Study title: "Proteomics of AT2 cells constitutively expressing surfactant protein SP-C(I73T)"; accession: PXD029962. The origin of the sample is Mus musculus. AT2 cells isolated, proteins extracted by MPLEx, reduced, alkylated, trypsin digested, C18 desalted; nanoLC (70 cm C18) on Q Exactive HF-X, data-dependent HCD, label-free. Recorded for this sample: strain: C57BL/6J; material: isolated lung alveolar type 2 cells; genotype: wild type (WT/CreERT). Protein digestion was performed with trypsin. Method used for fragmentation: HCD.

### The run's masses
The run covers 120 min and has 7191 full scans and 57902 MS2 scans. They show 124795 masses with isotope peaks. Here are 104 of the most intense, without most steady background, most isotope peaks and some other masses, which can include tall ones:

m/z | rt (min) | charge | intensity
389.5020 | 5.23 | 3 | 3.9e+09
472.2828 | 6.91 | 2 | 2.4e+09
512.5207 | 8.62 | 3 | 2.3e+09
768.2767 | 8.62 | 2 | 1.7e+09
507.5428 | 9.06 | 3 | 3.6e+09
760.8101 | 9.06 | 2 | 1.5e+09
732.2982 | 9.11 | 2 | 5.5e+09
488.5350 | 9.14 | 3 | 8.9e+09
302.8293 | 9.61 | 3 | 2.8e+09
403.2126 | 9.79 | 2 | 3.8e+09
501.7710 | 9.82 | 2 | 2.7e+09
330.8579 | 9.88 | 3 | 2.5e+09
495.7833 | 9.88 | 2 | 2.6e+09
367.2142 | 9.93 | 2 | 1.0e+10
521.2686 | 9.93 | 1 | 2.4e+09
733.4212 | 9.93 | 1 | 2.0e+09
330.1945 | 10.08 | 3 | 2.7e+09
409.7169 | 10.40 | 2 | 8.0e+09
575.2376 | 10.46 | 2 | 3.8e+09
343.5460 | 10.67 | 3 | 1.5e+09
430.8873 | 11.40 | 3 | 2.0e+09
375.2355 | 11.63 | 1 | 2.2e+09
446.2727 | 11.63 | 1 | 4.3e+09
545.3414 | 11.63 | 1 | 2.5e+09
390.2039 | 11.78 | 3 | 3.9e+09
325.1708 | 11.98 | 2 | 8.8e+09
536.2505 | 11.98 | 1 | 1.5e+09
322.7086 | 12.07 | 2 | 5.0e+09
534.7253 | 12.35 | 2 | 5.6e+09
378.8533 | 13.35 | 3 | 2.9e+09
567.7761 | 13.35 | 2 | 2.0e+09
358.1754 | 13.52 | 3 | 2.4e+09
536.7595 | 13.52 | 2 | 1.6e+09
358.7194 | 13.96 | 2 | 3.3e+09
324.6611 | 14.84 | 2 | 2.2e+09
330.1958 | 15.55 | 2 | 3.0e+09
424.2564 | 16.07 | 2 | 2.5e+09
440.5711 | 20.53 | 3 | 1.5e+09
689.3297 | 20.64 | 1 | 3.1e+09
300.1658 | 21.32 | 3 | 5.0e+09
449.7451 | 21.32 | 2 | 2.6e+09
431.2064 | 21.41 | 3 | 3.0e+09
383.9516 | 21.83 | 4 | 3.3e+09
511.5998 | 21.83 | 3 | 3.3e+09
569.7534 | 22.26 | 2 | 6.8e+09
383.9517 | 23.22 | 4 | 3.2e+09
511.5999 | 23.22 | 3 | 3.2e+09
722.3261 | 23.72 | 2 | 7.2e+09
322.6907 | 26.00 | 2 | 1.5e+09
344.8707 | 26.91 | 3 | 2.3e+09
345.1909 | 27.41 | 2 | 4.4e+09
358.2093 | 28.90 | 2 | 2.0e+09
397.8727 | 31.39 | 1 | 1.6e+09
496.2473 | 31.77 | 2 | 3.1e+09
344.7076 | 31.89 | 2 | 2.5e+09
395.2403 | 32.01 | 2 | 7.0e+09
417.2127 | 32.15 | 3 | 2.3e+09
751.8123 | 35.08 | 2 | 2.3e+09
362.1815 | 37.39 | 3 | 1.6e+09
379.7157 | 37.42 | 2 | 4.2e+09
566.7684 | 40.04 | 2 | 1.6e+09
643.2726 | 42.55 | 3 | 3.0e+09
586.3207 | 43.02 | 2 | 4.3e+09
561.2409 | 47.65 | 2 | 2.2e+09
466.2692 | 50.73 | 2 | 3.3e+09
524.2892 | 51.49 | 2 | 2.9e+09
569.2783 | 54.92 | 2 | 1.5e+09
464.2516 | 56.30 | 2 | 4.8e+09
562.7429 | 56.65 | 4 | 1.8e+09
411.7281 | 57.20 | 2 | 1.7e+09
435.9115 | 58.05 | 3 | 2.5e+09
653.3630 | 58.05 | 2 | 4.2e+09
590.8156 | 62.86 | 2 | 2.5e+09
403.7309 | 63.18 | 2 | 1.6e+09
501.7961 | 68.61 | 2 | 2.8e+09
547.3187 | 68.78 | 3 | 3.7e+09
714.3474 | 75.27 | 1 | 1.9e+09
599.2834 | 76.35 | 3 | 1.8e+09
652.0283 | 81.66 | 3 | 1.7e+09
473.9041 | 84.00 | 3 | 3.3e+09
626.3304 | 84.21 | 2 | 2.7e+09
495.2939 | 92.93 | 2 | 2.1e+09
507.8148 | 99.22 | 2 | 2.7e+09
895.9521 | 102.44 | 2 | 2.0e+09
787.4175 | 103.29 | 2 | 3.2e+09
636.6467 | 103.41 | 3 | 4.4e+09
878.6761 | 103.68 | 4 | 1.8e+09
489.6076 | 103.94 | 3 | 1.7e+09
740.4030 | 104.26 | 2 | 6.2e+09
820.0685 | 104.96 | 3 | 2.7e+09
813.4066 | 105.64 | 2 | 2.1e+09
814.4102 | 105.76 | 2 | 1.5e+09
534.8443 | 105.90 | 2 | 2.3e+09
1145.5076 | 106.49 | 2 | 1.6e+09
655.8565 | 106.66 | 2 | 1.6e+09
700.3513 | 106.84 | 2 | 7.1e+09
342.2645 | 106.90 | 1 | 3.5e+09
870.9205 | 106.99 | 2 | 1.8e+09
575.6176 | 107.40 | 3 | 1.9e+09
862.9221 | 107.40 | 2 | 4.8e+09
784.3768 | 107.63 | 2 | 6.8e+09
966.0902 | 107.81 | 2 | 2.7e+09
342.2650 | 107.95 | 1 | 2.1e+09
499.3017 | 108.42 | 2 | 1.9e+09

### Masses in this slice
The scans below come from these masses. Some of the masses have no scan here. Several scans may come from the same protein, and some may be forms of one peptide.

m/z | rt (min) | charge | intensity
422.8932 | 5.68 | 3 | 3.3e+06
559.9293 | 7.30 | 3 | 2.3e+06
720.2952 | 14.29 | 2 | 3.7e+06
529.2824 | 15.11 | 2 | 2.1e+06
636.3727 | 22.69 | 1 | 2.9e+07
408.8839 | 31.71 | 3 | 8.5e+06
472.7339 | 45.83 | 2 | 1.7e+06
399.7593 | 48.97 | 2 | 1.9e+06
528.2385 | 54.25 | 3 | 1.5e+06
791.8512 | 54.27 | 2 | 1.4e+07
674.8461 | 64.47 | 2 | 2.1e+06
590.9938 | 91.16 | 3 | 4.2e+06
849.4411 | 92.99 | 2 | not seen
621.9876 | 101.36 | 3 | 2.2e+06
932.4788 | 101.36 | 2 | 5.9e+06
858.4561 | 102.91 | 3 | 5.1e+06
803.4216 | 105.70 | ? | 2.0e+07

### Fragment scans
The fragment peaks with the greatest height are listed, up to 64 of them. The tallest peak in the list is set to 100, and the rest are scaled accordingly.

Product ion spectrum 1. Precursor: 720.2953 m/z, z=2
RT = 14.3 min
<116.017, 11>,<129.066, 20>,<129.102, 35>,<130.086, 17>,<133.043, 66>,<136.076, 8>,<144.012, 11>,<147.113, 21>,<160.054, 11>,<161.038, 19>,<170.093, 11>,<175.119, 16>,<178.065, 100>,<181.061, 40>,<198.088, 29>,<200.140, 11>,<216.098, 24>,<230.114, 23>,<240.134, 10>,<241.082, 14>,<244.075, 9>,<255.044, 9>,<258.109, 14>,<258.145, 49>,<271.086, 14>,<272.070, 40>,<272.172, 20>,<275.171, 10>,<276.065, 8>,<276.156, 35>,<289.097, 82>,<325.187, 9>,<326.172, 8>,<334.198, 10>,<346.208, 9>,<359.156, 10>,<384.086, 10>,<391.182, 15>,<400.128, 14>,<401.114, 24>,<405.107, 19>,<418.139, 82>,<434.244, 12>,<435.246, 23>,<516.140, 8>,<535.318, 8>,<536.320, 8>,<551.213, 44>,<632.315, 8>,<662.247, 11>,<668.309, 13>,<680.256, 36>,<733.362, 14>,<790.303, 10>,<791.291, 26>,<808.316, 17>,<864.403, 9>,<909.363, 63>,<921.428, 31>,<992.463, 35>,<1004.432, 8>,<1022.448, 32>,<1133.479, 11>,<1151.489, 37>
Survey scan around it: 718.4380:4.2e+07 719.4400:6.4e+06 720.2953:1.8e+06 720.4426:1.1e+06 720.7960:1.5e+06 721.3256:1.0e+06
Fragment annotation: 129.102: y1-H2O+, 130.086: y1-NH3+, 133.043: a1+, 147.113: y1+, 230.114: int TQ, 258.109: int QE, 258.145: y2-H2O+, 271.086: b2-H2O+, 272.070: b2-NH3+, 276.065: int C[+57.0215]D, 276.156: y2+, 289.097: b2+, 359.156: int TQE, 391.182: y3+, 400.128: b3-H2O+, 401.114: b3-NH3+, 405.107: int EC[+57.0215]D, 418.139: b3+, 551.213: y4+, 662.247: y5-H2O+, 680.256: y5+, 790.303: y6-H2O+, 791.291: y6-NH3+, 808.316: y6+, 909.363: y7+, 1004.432: y8-H2O+, 1022.448: y8+, 1133.479: y9-H2O+, 1151.489: y9+
Potential peptides:
* C[+57.0215]QELTQEC[+57.0215]DEK (confidence 99%)
Protein: Intraflagellar transport protein 81 homolog (Ift81, O35594)

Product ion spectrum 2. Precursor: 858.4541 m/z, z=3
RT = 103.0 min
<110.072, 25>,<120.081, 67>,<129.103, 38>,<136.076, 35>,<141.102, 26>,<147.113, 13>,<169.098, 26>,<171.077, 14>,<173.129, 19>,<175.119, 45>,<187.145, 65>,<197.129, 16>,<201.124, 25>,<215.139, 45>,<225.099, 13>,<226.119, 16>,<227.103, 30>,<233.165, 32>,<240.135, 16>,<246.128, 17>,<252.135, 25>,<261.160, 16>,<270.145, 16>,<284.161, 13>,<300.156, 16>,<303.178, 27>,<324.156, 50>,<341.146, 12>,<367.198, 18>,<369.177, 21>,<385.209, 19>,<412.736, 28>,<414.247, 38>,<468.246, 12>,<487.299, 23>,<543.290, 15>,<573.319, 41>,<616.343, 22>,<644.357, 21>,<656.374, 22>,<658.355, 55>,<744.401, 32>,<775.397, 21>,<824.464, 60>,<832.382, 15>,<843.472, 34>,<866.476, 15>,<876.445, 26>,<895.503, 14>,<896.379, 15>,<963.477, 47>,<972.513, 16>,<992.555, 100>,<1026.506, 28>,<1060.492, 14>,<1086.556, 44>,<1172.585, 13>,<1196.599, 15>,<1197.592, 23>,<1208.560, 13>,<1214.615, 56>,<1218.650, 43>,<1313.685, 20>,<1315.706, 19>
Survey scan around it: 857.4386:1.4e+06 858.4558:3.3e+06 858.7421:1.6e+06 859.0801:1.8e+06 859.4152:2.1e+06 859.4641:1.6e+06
Fragment annotation: 120.081: F immonium, 175.119: y1+, 233.165: a2+, 240.135: int PAA, 261.160: b2+, 300.156: int AEV, 324.156: int PPE, 369.177: int PAAE, 385.209: int VTPS, 412.736: y8++, 414.247: y4+, 468.246: int PAAEV, 543.290: y5+, 656.374: y6+, 658.355: y13++, 824.464: y8+, 895.503: y9+, 992.555: y10+, 1218.650: y12+, 1315.706: y13+
Potential peptides:
* LFGTSPAAEVTPSPPEPAPALEAPAR (confidence 90%)
Protein: Rab-like protein 6 (Rabl6, Q5U3K5)

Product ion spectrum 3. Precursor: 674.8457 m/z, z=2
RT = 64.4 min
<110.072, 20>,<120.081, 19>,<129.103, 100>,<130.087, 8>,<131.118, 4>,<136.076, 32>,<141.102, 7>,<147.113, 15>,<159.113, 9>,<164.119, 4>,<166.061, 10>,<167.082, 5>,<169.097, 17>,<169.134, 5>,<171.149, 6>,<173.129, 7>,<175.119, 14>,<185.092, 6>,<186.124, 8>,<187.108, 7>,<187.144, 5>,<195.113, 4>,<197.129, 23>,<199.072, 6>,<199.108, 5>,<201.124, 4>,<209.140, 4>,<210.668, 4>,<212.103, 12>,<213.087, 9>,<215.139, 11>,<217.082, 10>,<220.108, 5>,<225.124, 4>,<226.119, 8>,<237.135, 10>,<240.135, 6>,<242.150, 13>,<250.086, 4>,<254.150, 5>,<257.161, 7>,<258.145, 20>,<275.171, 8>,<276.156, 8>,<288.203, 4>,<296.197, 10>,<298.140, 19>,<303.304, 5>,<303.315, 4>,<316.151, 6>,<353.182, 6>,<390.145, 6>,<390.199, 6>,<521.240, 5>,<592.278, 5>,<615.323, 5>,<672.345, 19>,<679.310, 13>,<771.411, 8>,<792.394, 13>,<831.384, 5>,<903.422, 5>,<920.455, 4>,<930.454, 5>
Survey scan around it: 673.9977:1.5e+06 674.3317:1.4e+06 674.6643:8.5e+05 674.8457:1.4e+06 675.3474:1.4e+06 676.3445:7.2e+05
Fragment annotation: 129.103: y1-H2O+, 130.087: y1-NH3+, 147.113: y1+, 159.113: a2+, 169.097: b2-H2O+, 187.108: b2+, 257.161: y2-H2O+, 258.145: y2-NH3+, 275.171: y2+, 298.140: b3-H2O+, 316.151: b3+, 390.199: y3+, 521.240: y4+, 592.278: y5+, 679.310: y6+, 792.394: y7+, 903.422: y8-NH3+, 920.455: y8+
Potential peptides:
* VSELQLSAMDQK (confidence 99%)
Protein: Mitotic spindle assembly checkpoint protein MAD1 (Mad1l1, Q9WTX8)

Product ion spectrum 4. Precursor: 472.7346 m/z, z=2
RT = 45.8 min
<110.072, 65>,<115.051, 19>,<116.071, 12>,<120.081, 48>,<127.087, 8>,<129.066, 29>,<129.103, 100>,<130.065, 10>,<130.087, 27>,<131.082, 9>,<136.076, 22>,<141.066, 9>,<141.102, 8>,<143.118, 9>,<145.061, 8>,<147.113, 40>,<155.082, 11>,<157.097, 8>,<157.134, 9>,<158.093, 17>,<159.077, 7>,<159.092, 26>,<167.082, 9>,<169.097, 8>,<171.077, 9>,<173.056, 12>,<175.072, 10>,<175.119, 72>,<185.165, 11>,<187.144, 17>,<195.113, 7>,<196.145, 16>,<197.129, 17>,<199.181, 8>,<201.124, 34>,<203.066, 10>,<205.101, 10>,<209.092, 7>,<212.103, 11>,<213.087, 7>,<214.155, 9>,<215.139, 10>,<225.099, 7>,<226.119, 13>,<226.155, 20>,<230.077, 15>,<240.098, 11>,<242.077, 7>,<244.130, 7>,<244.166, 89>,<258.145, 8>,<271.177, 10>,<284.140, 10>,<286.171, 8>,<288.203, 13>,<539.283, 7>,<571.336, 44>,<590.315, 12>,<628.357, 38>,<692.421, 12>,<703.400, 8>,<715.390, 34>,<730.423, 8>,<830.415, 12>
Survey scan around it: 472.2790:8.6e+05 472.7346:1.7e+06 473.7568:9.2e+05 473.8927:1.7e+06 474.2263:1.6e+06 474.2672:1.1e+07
Fragment annotation: 115.051: b2+, 158.093: y1-NH3+, 159.092: W immonium, 175.119: y1+, 230.077: b3+, 271.177: y2-NH3+, 286.171: y4++, 288.203: y2+, 571.336: y4+, 628.357: y5+, 715.390: y6+, 830.415: y7+
Potential peptides:
* GGDSGPWIR (confidence 99%)
Protein: Acyl-CoA dehydrogenase family member 10 (Acad10, Q8K370)

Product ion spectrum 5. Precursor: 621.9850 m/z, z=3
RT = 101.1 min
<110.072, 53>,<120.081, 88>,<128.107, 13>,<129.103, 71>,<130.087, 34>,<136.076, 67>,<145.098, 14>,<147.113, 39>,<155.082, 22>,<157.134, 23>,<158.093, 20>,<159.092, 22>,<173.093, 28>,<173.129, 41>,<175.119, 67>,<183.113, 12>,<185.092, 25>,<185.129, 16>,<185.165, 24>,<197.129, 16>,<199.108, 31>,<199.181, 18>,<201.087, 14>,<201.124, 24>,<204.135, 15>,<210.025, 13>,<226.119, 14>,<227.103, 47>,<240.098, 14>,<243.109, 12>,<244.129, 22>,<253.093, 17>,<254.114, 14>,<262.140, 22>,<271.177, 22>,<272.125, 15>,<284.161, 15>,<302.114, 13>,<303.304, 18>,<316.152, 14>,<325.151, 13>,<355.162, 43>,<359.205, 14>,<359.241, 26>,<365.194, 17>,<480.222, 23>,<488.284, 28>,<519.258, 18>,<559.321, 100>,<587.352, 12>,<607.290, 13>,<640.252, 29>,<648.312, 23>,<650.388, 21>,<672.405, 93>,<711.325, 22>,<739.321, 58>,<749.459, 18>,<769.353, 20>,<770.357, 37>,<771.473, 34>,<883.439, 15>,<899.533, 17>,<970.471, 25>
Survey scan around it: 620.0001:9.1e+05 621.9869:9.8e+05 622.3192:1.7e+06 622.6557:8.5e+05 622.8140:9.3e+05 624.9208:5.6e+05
Fragment annotation: 110.072: H immonium, 158.093: y1-NH3+, 175.119: y1+, 254.114: int AEA-H2O, 271.177: y2-NH3+, 272.125: int AEA, 355.162: int PEQ, 359.241: y3+, 365.194: b3+, 480.222: b4+, 488.284: y4+, 559.321: y5+, 640.252: b5+, 672.405: y6+, 711.325: a6+, 739.321: b6+, 771.473: y7+, 899.533: y8+
Potential peptides:
* INHDC[+57.0215]VPEQVIAEAIR (confidence 99%)
Protein: Phosphatidylinositol 4,5-bisphosphate 3-kinase catalytic subunit alpha isoform (Pik3ca, P42337)

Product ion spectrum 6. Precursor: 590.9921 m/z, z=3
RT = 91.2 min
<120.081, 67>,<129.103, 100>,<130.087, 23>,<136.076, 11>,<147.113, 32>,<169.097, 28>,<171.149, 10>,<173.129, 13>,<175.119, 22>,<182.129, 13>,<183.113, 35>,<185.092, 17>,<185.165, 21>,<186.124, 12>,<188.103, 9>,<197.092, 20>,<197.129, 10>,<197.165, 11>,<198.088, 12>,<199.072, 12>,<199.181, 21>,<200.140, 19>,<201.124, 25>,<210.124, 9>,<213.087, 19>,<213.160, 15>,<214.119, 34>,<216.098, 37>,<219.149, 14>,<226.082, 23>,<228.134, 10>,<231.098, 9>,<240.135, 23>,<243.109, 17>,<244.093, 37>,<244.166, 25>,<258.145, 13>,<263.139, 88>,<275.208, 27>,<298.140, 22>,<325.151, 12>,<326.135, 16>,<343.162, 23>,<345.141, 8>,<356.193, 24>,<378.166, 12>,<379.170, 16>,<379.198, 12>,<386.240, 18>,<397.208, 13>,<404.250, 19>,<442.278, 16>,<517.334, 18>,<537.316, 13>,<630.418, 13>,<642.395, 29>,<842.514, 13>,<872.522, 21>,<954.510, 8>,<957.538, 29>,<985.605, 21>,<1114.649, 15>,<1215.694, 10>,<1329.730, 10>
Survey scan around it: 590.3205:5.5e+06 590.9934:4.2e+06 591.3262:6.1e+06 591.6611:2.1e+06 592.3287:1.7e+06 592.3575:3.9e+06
Fragment annotation: 129.103: y1-H2O+, 130.087: y1-NH3+, 147.113: y1+, 186.124: a2+, 197.092: b2-NH3+, 214.119: b2+, 275.208: y2+, 325.151: b3-H2O+, 326.135: b3-NH3+, 343.162: b3+, 345.141: int NTE, 356.193: int INQ, 386.240: y3-H2O+, 404.250: y3+, 517.334: y4+, 630.418: y5+, 872.522: y7+, 985.605: y8+, 1114.649: y9+, 1215.694: y10+, 1329.730: y11+
Potential peptides:
* VNEVNTEINQLIEKK (confidence 99%)
Protein: Intraflagellar transport protein 81 homolog (Ift81, O35594)

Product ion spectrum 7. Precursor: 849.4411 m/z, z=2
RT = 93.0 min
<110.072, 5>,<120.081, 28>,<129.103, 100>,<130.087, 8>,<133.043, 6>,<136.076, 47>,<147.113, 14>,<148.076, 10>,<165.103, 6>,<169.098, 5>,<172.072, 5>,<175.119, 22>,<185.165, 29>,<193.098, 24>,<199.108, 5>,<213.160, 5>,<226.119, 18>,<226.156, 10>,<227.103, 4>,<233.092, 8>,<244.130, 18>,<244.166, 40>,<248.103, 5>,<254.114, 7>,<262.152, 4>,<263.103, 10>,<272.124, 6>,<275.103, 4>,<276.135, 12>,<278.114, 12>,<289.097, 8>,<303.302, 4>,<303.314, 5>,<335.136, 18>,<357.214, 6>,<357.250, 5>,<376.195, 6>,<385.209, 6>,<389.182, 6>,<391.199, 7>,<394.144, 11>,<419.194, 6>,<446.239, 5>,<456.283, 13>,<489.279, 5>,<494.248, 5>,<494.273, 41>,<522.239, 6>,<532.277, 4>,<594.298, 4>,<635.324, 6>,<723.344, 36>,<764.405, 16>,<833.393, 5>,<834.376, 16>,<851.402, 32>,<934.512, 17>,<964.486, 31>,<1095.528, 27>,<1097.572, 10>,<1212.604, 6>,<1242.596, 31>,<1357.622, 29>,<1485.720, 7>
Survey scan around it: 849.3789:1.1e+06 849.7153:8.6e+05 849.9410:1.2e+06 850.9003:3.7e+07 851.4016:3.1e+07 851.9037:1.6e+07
Fragment annotation: 120.081: F immonium, 175.119: y1+, 185.165: a2+, 213.160: b2+, 357.214: int IKD, 391.199: int KDF, 394.144: int DFM, 456.283: b4+, 494.273: y4+, 522.239: int KDFM, 594.298: b11-NH3++, 723.344: y7+, 833.393: y8-H2O+, 834.376: y8-NH3+, 851.402: y8+, 964.486: y9+, 1095.528: y10+, 1242.596: y11+, 1357.622: y12+, 1485.720: y13+
Potential peptides:
* VIKDFMIQGGDFTAR (confidence 99%)
Protein: Peptidyl-prolyl cis-trans isomerase C (Ppic, P30412)

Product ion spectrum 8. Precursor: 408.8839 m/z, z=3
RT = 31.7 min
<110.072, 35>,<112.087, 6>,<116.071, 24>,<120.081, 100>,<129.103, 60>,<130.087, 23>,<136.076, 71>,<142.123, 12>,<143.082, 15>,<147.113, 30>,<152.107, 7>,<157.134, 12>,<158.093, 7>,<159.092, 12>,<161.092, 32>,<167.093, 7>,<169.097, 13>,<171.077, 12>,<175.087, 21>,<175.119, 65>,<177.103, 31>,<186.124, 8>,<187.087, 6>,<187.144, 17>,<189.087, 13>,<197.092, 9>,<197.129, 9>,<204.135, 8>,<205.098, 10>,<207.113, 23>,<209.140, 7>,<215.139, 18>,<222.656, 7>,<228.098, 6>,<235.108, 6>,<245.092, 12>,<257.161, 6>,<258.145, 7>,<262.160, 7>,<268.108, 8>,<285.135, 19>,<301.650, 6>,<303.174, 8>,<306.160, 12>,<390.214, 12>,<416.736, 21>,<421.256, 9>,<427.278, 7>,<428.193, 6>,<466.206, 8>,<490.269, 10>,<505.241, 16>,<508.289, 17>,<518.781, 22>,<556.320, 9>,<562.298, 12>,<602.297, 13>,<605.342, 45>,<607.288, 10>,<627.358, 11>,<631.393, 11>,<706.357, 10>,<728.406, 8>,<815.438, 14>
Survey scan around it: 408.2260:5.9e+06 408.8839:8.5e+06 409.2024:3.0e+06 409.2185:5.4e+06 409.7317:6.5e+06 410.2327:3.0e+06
Fragment annotation: 112.087: R-NH3 immonium, 120.081: F immonium, 158.093: y1-NH3+, 161.092: a2+, 171.077: b2-H2O+, 175.119: y1+, 189.087: b2+, 222.656: y3++, 228.098: b3-H2O+, 416.736: y7++, 427.278: y3-NH3+, 490.269: y8++, 518.781: y9++, 556.320: y4-NH3+, 562.298: y10++, 627.358: y5-NH3+, 728.406: y6-NH3+, 815.438: y7-NH3+
Potential peptides:
* TSGFSTAEIRR (confidence 99%)
Protein: Intraflagellar transport protein 81 homolog (Ift81, O35594)

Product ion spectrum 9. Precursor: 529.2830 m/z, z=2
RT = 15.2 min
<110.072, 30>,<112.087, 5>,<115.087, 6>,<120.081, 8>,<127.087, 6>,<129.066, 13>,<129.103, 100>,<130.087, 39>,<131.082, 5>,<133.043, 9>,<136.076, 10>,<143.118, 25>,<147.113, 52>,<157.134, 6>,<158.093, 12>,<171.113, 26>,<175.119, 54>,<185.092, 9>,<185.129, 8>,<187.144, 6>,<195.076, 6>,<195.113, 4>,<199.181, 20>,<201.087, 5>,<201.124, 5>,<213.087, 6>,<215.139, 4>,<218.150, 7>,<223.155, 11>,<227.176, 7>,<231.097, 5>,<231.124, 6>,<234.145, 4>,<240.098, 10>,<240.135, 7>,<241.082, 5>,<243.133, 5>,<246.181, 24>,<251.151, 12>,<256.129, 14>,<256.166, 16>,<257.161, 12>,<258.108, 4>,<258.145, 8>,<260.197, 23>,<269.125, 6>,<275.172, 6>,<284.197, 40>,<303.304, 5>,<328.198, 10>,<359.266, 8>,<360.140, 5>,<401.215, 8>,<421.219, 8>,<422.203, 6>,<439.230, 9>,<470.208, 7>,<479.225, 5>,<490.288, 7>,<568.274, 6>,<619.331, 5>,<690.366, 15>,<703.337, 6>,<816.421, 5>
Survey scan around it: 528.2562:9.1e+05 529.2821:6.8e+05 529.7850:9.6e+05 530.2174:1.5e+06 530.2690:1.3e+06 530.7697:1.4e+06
Fragment annotation: 129.103: y1-H2O+, 130.087: y1-NH3+, 147.113: y1+, 240.098: b2+, 260.197: y2+, 328.198: int QKA, 360.140: int ETE, 421.219: b4-H2O+, 422.203: b4-NH3+, 439.230: b4+, 490.288: y4+, 568.274: b5+, 619.331: y5+, 690.366: y6+
Potential peptides:
* [-17.0265]-QQKAETELK (confidence 99%)
Protein: Myosin-11 (Myh11, O08638)

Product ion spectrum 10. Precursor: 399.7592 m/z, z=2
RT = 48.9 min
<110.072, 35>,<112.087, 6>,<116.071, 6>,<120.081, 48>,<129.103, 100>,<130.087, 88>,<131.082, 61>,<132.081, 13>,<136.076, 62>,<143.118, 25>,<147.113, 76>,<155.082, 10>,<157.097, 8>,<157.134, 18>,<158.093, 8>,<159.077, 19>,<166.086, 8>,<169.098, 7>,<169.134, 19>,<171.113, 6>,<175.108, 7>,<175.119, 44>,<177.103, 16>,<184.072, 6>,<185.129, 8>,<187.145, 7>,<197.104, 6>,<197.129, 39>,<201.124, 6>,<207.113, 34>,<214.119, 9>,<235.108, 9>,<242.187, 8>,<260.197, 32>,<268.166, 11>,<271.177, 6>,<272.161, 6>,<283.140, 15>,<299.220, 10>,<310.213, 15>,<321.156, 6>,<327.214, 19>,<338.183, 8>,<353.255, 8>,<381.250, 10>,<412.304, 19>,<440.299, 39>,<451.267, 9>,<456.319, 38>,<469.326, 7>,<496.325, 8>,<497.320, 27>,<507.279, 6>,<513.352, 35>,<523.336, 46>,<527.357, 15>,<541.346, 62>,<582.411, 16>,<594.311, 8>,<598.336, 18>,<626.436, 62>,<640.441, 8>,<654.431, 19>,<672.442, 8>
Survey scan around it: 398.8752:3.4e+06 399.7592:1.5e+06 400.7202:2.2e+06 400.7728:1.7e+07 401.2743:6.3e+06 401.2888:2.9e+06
Fragment annotation: 129.103: y1-H2O+, 130.087: y1-NH3+, 131.082: a2+, 147.113: y1+, 159.077: b2+, 242.187: y2-H2O+, 260.197: y2+, 268.166: int APV, 272.161: b3+, 310.213: int PVI, 381.250: int LAPV, 456.319: y4+, 527.357: y5+, 640.441: y6+
Potential peptides:
* SALAPVIK (confidence 98%)
Protein: Intraflagellar transport protein 81 homolog (Ift81, O35594)

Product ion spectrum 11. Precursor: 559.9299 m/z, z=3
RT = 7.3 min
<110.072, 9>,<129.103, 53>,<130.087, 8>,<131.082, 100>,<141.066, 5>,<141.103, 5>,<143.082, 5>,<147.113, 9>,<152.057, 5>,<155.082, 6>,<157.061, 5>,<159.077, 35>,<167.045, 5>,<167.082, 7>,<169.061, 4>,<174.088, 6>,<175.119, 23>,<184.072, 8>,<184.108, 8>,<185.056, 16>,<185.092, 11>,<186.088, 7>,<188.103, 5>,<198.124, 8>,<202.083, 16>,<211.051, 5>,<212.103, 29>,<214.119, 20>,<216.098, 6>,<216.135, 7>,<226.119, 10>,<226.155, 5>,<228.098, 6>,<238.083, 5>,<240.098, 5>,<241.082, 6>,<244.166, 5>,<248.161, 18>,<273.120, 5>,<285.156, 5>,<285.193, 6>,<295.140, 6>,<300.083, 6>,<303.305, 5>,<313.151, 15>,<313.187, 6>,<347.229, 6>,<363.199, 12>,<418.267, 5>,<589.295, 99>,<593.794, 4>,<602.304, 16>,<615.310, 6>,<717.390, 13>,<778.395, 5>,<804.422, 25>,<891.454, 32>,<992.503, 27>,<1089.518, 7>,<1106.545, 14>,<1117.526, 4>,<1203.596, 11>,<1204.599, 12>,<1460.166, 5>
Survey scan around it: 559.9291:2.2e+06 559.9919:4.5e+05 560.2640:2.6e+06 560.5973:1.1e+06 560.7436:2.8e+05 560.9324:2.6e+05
Fragment annotation: 131.082: a2+, 141.066: b2-H2O+, 159.077: b2+, 174.088: int NS-CO, 175.119: y1+, 184.072: int NS-H2O, 184.108: int PN-CO, 186.088: int AN, 188.103: int NT-CO, 198.124: int SK-H2O, 202.083: int NS, 212.103: int PN, 216.098: int NT, 216.135: int SK, 226.155: int KP, 273.120: b3+, 295.140: int PNT-H2O, 313.151: int PNT, 313.187: int SKP, 363.199: y3+, 589.295: y5+, 593.794: y11-NH3++, 602.304: y11++, 615.310: int PNTSSK, 717.390: y6+, 804.422: y7+, 891.454: y8+, 992.503: y9+, 1089.518: y10-NH3+, 1106.545: y10+, 1203.596: y11+, 1204.599: y11+ 13C
Potential peptides:
* SANSDPNTSSKPESTR (confidence 99%)
Protein: General transcription factor 3C polypeptide 1 (Gtf3c1, Q8K284)

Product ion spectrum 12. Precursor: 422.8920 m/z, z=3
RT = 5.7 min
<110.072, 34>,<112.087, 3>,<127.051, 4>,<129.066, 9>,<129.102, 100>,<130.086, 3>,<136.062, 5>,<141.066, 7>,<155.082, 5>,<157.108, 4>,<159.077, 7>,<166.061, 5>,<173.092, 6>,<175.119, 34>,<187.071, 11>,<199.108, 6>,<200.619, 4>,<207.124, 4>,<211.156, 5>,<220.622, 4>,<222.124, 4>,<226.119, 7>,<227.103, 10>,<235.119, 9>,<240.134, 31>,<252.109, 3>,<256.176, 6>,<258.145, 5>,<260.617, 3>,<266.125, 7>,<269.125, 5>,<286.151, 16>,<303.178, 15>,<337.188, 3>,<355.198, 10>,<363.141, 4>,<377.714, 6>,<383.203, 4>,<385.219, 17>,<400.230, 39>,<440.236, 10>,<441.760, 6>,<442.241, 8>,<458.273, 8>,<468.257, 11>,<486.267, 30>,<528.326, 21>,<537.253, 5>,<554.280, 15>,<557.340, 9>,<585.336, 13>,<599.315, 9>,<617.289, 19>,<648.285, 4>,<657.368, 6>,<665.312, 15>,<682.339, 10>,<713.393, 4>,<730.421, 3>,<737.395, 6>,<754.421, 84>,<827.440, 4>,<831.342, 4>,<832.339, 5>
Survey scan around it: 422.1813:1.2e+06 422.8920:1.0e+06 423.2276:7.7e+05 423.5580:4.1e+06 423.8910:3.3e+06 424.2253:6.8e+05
Fragment annotation: 110.072: H immonium, 112.087: R-NH3 immonium, 157.108: y1-H2O+, 175.119: y1+, 220.622: y3++, 256.176: b2+, 286.151: y2-NH3+, 303.178: y2+, 385.219: b3+, 440.236: y3+, 458.273: a4+, 468.257: b4-H2O+, 486.267: b4+, 537.253: y4-NH3+, 554.280: y4+, 557.340: a5+, 585.336: b5+, 665.312: y5-NH3+, 682.339: y5+, 713.393: b6+, 827.440: b7+
Potential peptides:
* RVETVQNHQR (confidence 90%)
Protein: Intraflagellar transport protein 81 homolog (Ift81, O35594)

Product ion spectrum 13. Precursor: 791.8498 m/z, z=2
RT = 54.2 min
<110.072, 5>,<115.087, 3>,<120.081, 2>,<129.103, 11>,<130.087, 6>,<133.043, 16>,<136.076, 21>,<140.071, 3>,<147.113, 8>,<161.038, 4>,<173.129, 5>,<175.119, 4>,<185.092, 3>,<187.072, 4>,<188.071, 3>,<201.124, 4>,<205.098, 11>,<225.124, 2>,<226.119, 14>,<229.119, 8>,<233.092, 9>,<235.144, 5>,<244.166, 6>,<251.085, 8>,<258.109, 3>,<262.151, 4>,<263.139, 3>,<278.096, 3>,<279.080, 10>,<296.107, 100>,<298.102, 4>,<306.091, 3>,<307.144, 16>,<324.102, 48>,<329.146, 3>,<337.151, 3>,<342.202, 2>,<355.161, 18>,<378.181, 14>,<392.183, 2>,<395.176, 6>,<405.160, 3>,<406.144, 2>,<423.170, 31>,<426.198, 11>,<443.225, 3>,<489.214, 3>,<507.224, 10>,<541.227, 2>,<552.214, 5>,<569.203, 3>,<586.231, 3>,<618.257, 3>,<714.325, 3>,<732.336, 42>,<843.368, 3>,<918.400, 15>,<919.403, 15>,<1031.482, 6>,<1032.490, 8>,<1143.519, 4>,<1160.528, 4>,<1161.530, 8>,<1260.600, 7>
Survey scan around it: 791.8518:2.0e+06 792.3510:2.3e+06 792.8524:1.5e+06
Fragment annotation: 129.103: y1-H2O+, 130.087: y1-NH3+, 133.043: a1+, 136.076: Y immonium, 147.113: y1+, 187.072: int GE, 201.124: int VE-CO, 226.119: int PQ, 229.119: int VE, 235.144: int YV-CO, 258.109: int QE, 263.139: int YV, 296.107: a2+, 306.091: b2-H2O+, 307.144: y2+, 324.102: b2+, 329.146: int QEA, 337.151: int EPQ-H2O, 342.202: int VEL, 355.161: int EPQ, 378.181: y3+, 392.183: int YVE, 395.176: a3+, 405.160: b3-H2O+, 423.170: b3+, 426.198: int PQEA, 489.214: y4-H2O+, 507.224: y4+, 552.214: b4+, 586.231: int PQEAC[+57.0215], 618.257: y5-NH3+, 714.325: y6-H2O+, 732.336: y6+, 843.368: y7-H2O+, 918.400: y8+, 919.403: y8+ 13C, 1031.482: y9+, 1160.528: y10+
Potential peptides:
* C[+57.0215]YVELGEPQEAC[+57.0215]K (confidence 99%)
Protein: Regulator of microtubule dynamics protein 2 (Rmdn2, Q8BSE0)

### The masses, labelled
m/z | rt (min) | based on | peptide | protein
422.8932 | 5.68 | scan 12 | RVETVQNHQR | Ift81
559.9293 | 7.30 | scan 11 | SANSDPNTSSKPESTR | Gtf3c1
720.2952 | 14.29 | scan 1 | C[+57.0215]QELTQEC[+57.0215]DEK | Ift81
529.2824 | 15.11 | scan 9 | [-17.0265]-QQKAETELK | Myh11
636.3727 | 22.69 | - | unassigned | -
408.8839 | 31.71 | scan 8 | TSGFSTAEIRR | Ift81
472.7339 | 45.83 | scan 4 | GGDSGPWIR | Acad10
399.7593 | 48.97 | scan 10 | SALAPVIK | Ift81
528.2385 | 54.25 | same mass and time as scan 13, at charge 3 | C[+57.0215]YVELGEPQEAC[+57.0215]K | Rmdn2
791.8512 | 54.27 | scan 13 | C[+57.0215]YVELGEPQEAC[+57.0215]K | Rmdn2
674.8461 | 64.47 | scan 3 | VSELQLSAMDQK | Mad1l1
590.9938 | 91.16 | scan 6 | VNEVNTEINQLIEKK | Ift81
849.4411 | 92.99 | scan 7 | VIKDFMIQGGDFTAR | Ppic
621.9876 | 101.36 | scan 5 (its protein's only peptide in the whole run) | INHDC[+57.0215]VPEQVIAEAIR | Pik3ca (rests on one peptide)
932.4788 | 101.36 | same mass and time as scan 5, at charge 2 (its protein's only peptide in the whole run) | INHDC[+57.0215]VPEQVIAEAIR | Pik3ca (rests on one peptide)
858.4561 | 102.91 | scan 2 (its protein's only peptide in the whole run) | LFGTSPAAEVTPSPPEPAPALEAPAR | Rabl6 (rests on one peptide)
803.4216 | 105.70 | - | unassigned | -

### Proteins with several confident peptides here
- Scans 1, 6, 8, 10 and 12: 5 peptides of Intraflagellar transport protein 81 homolog (Ift81, O35594). These scans cover residues 163-173, 195-204, 316-330, 502-509 and 518-528 of its 676 residues.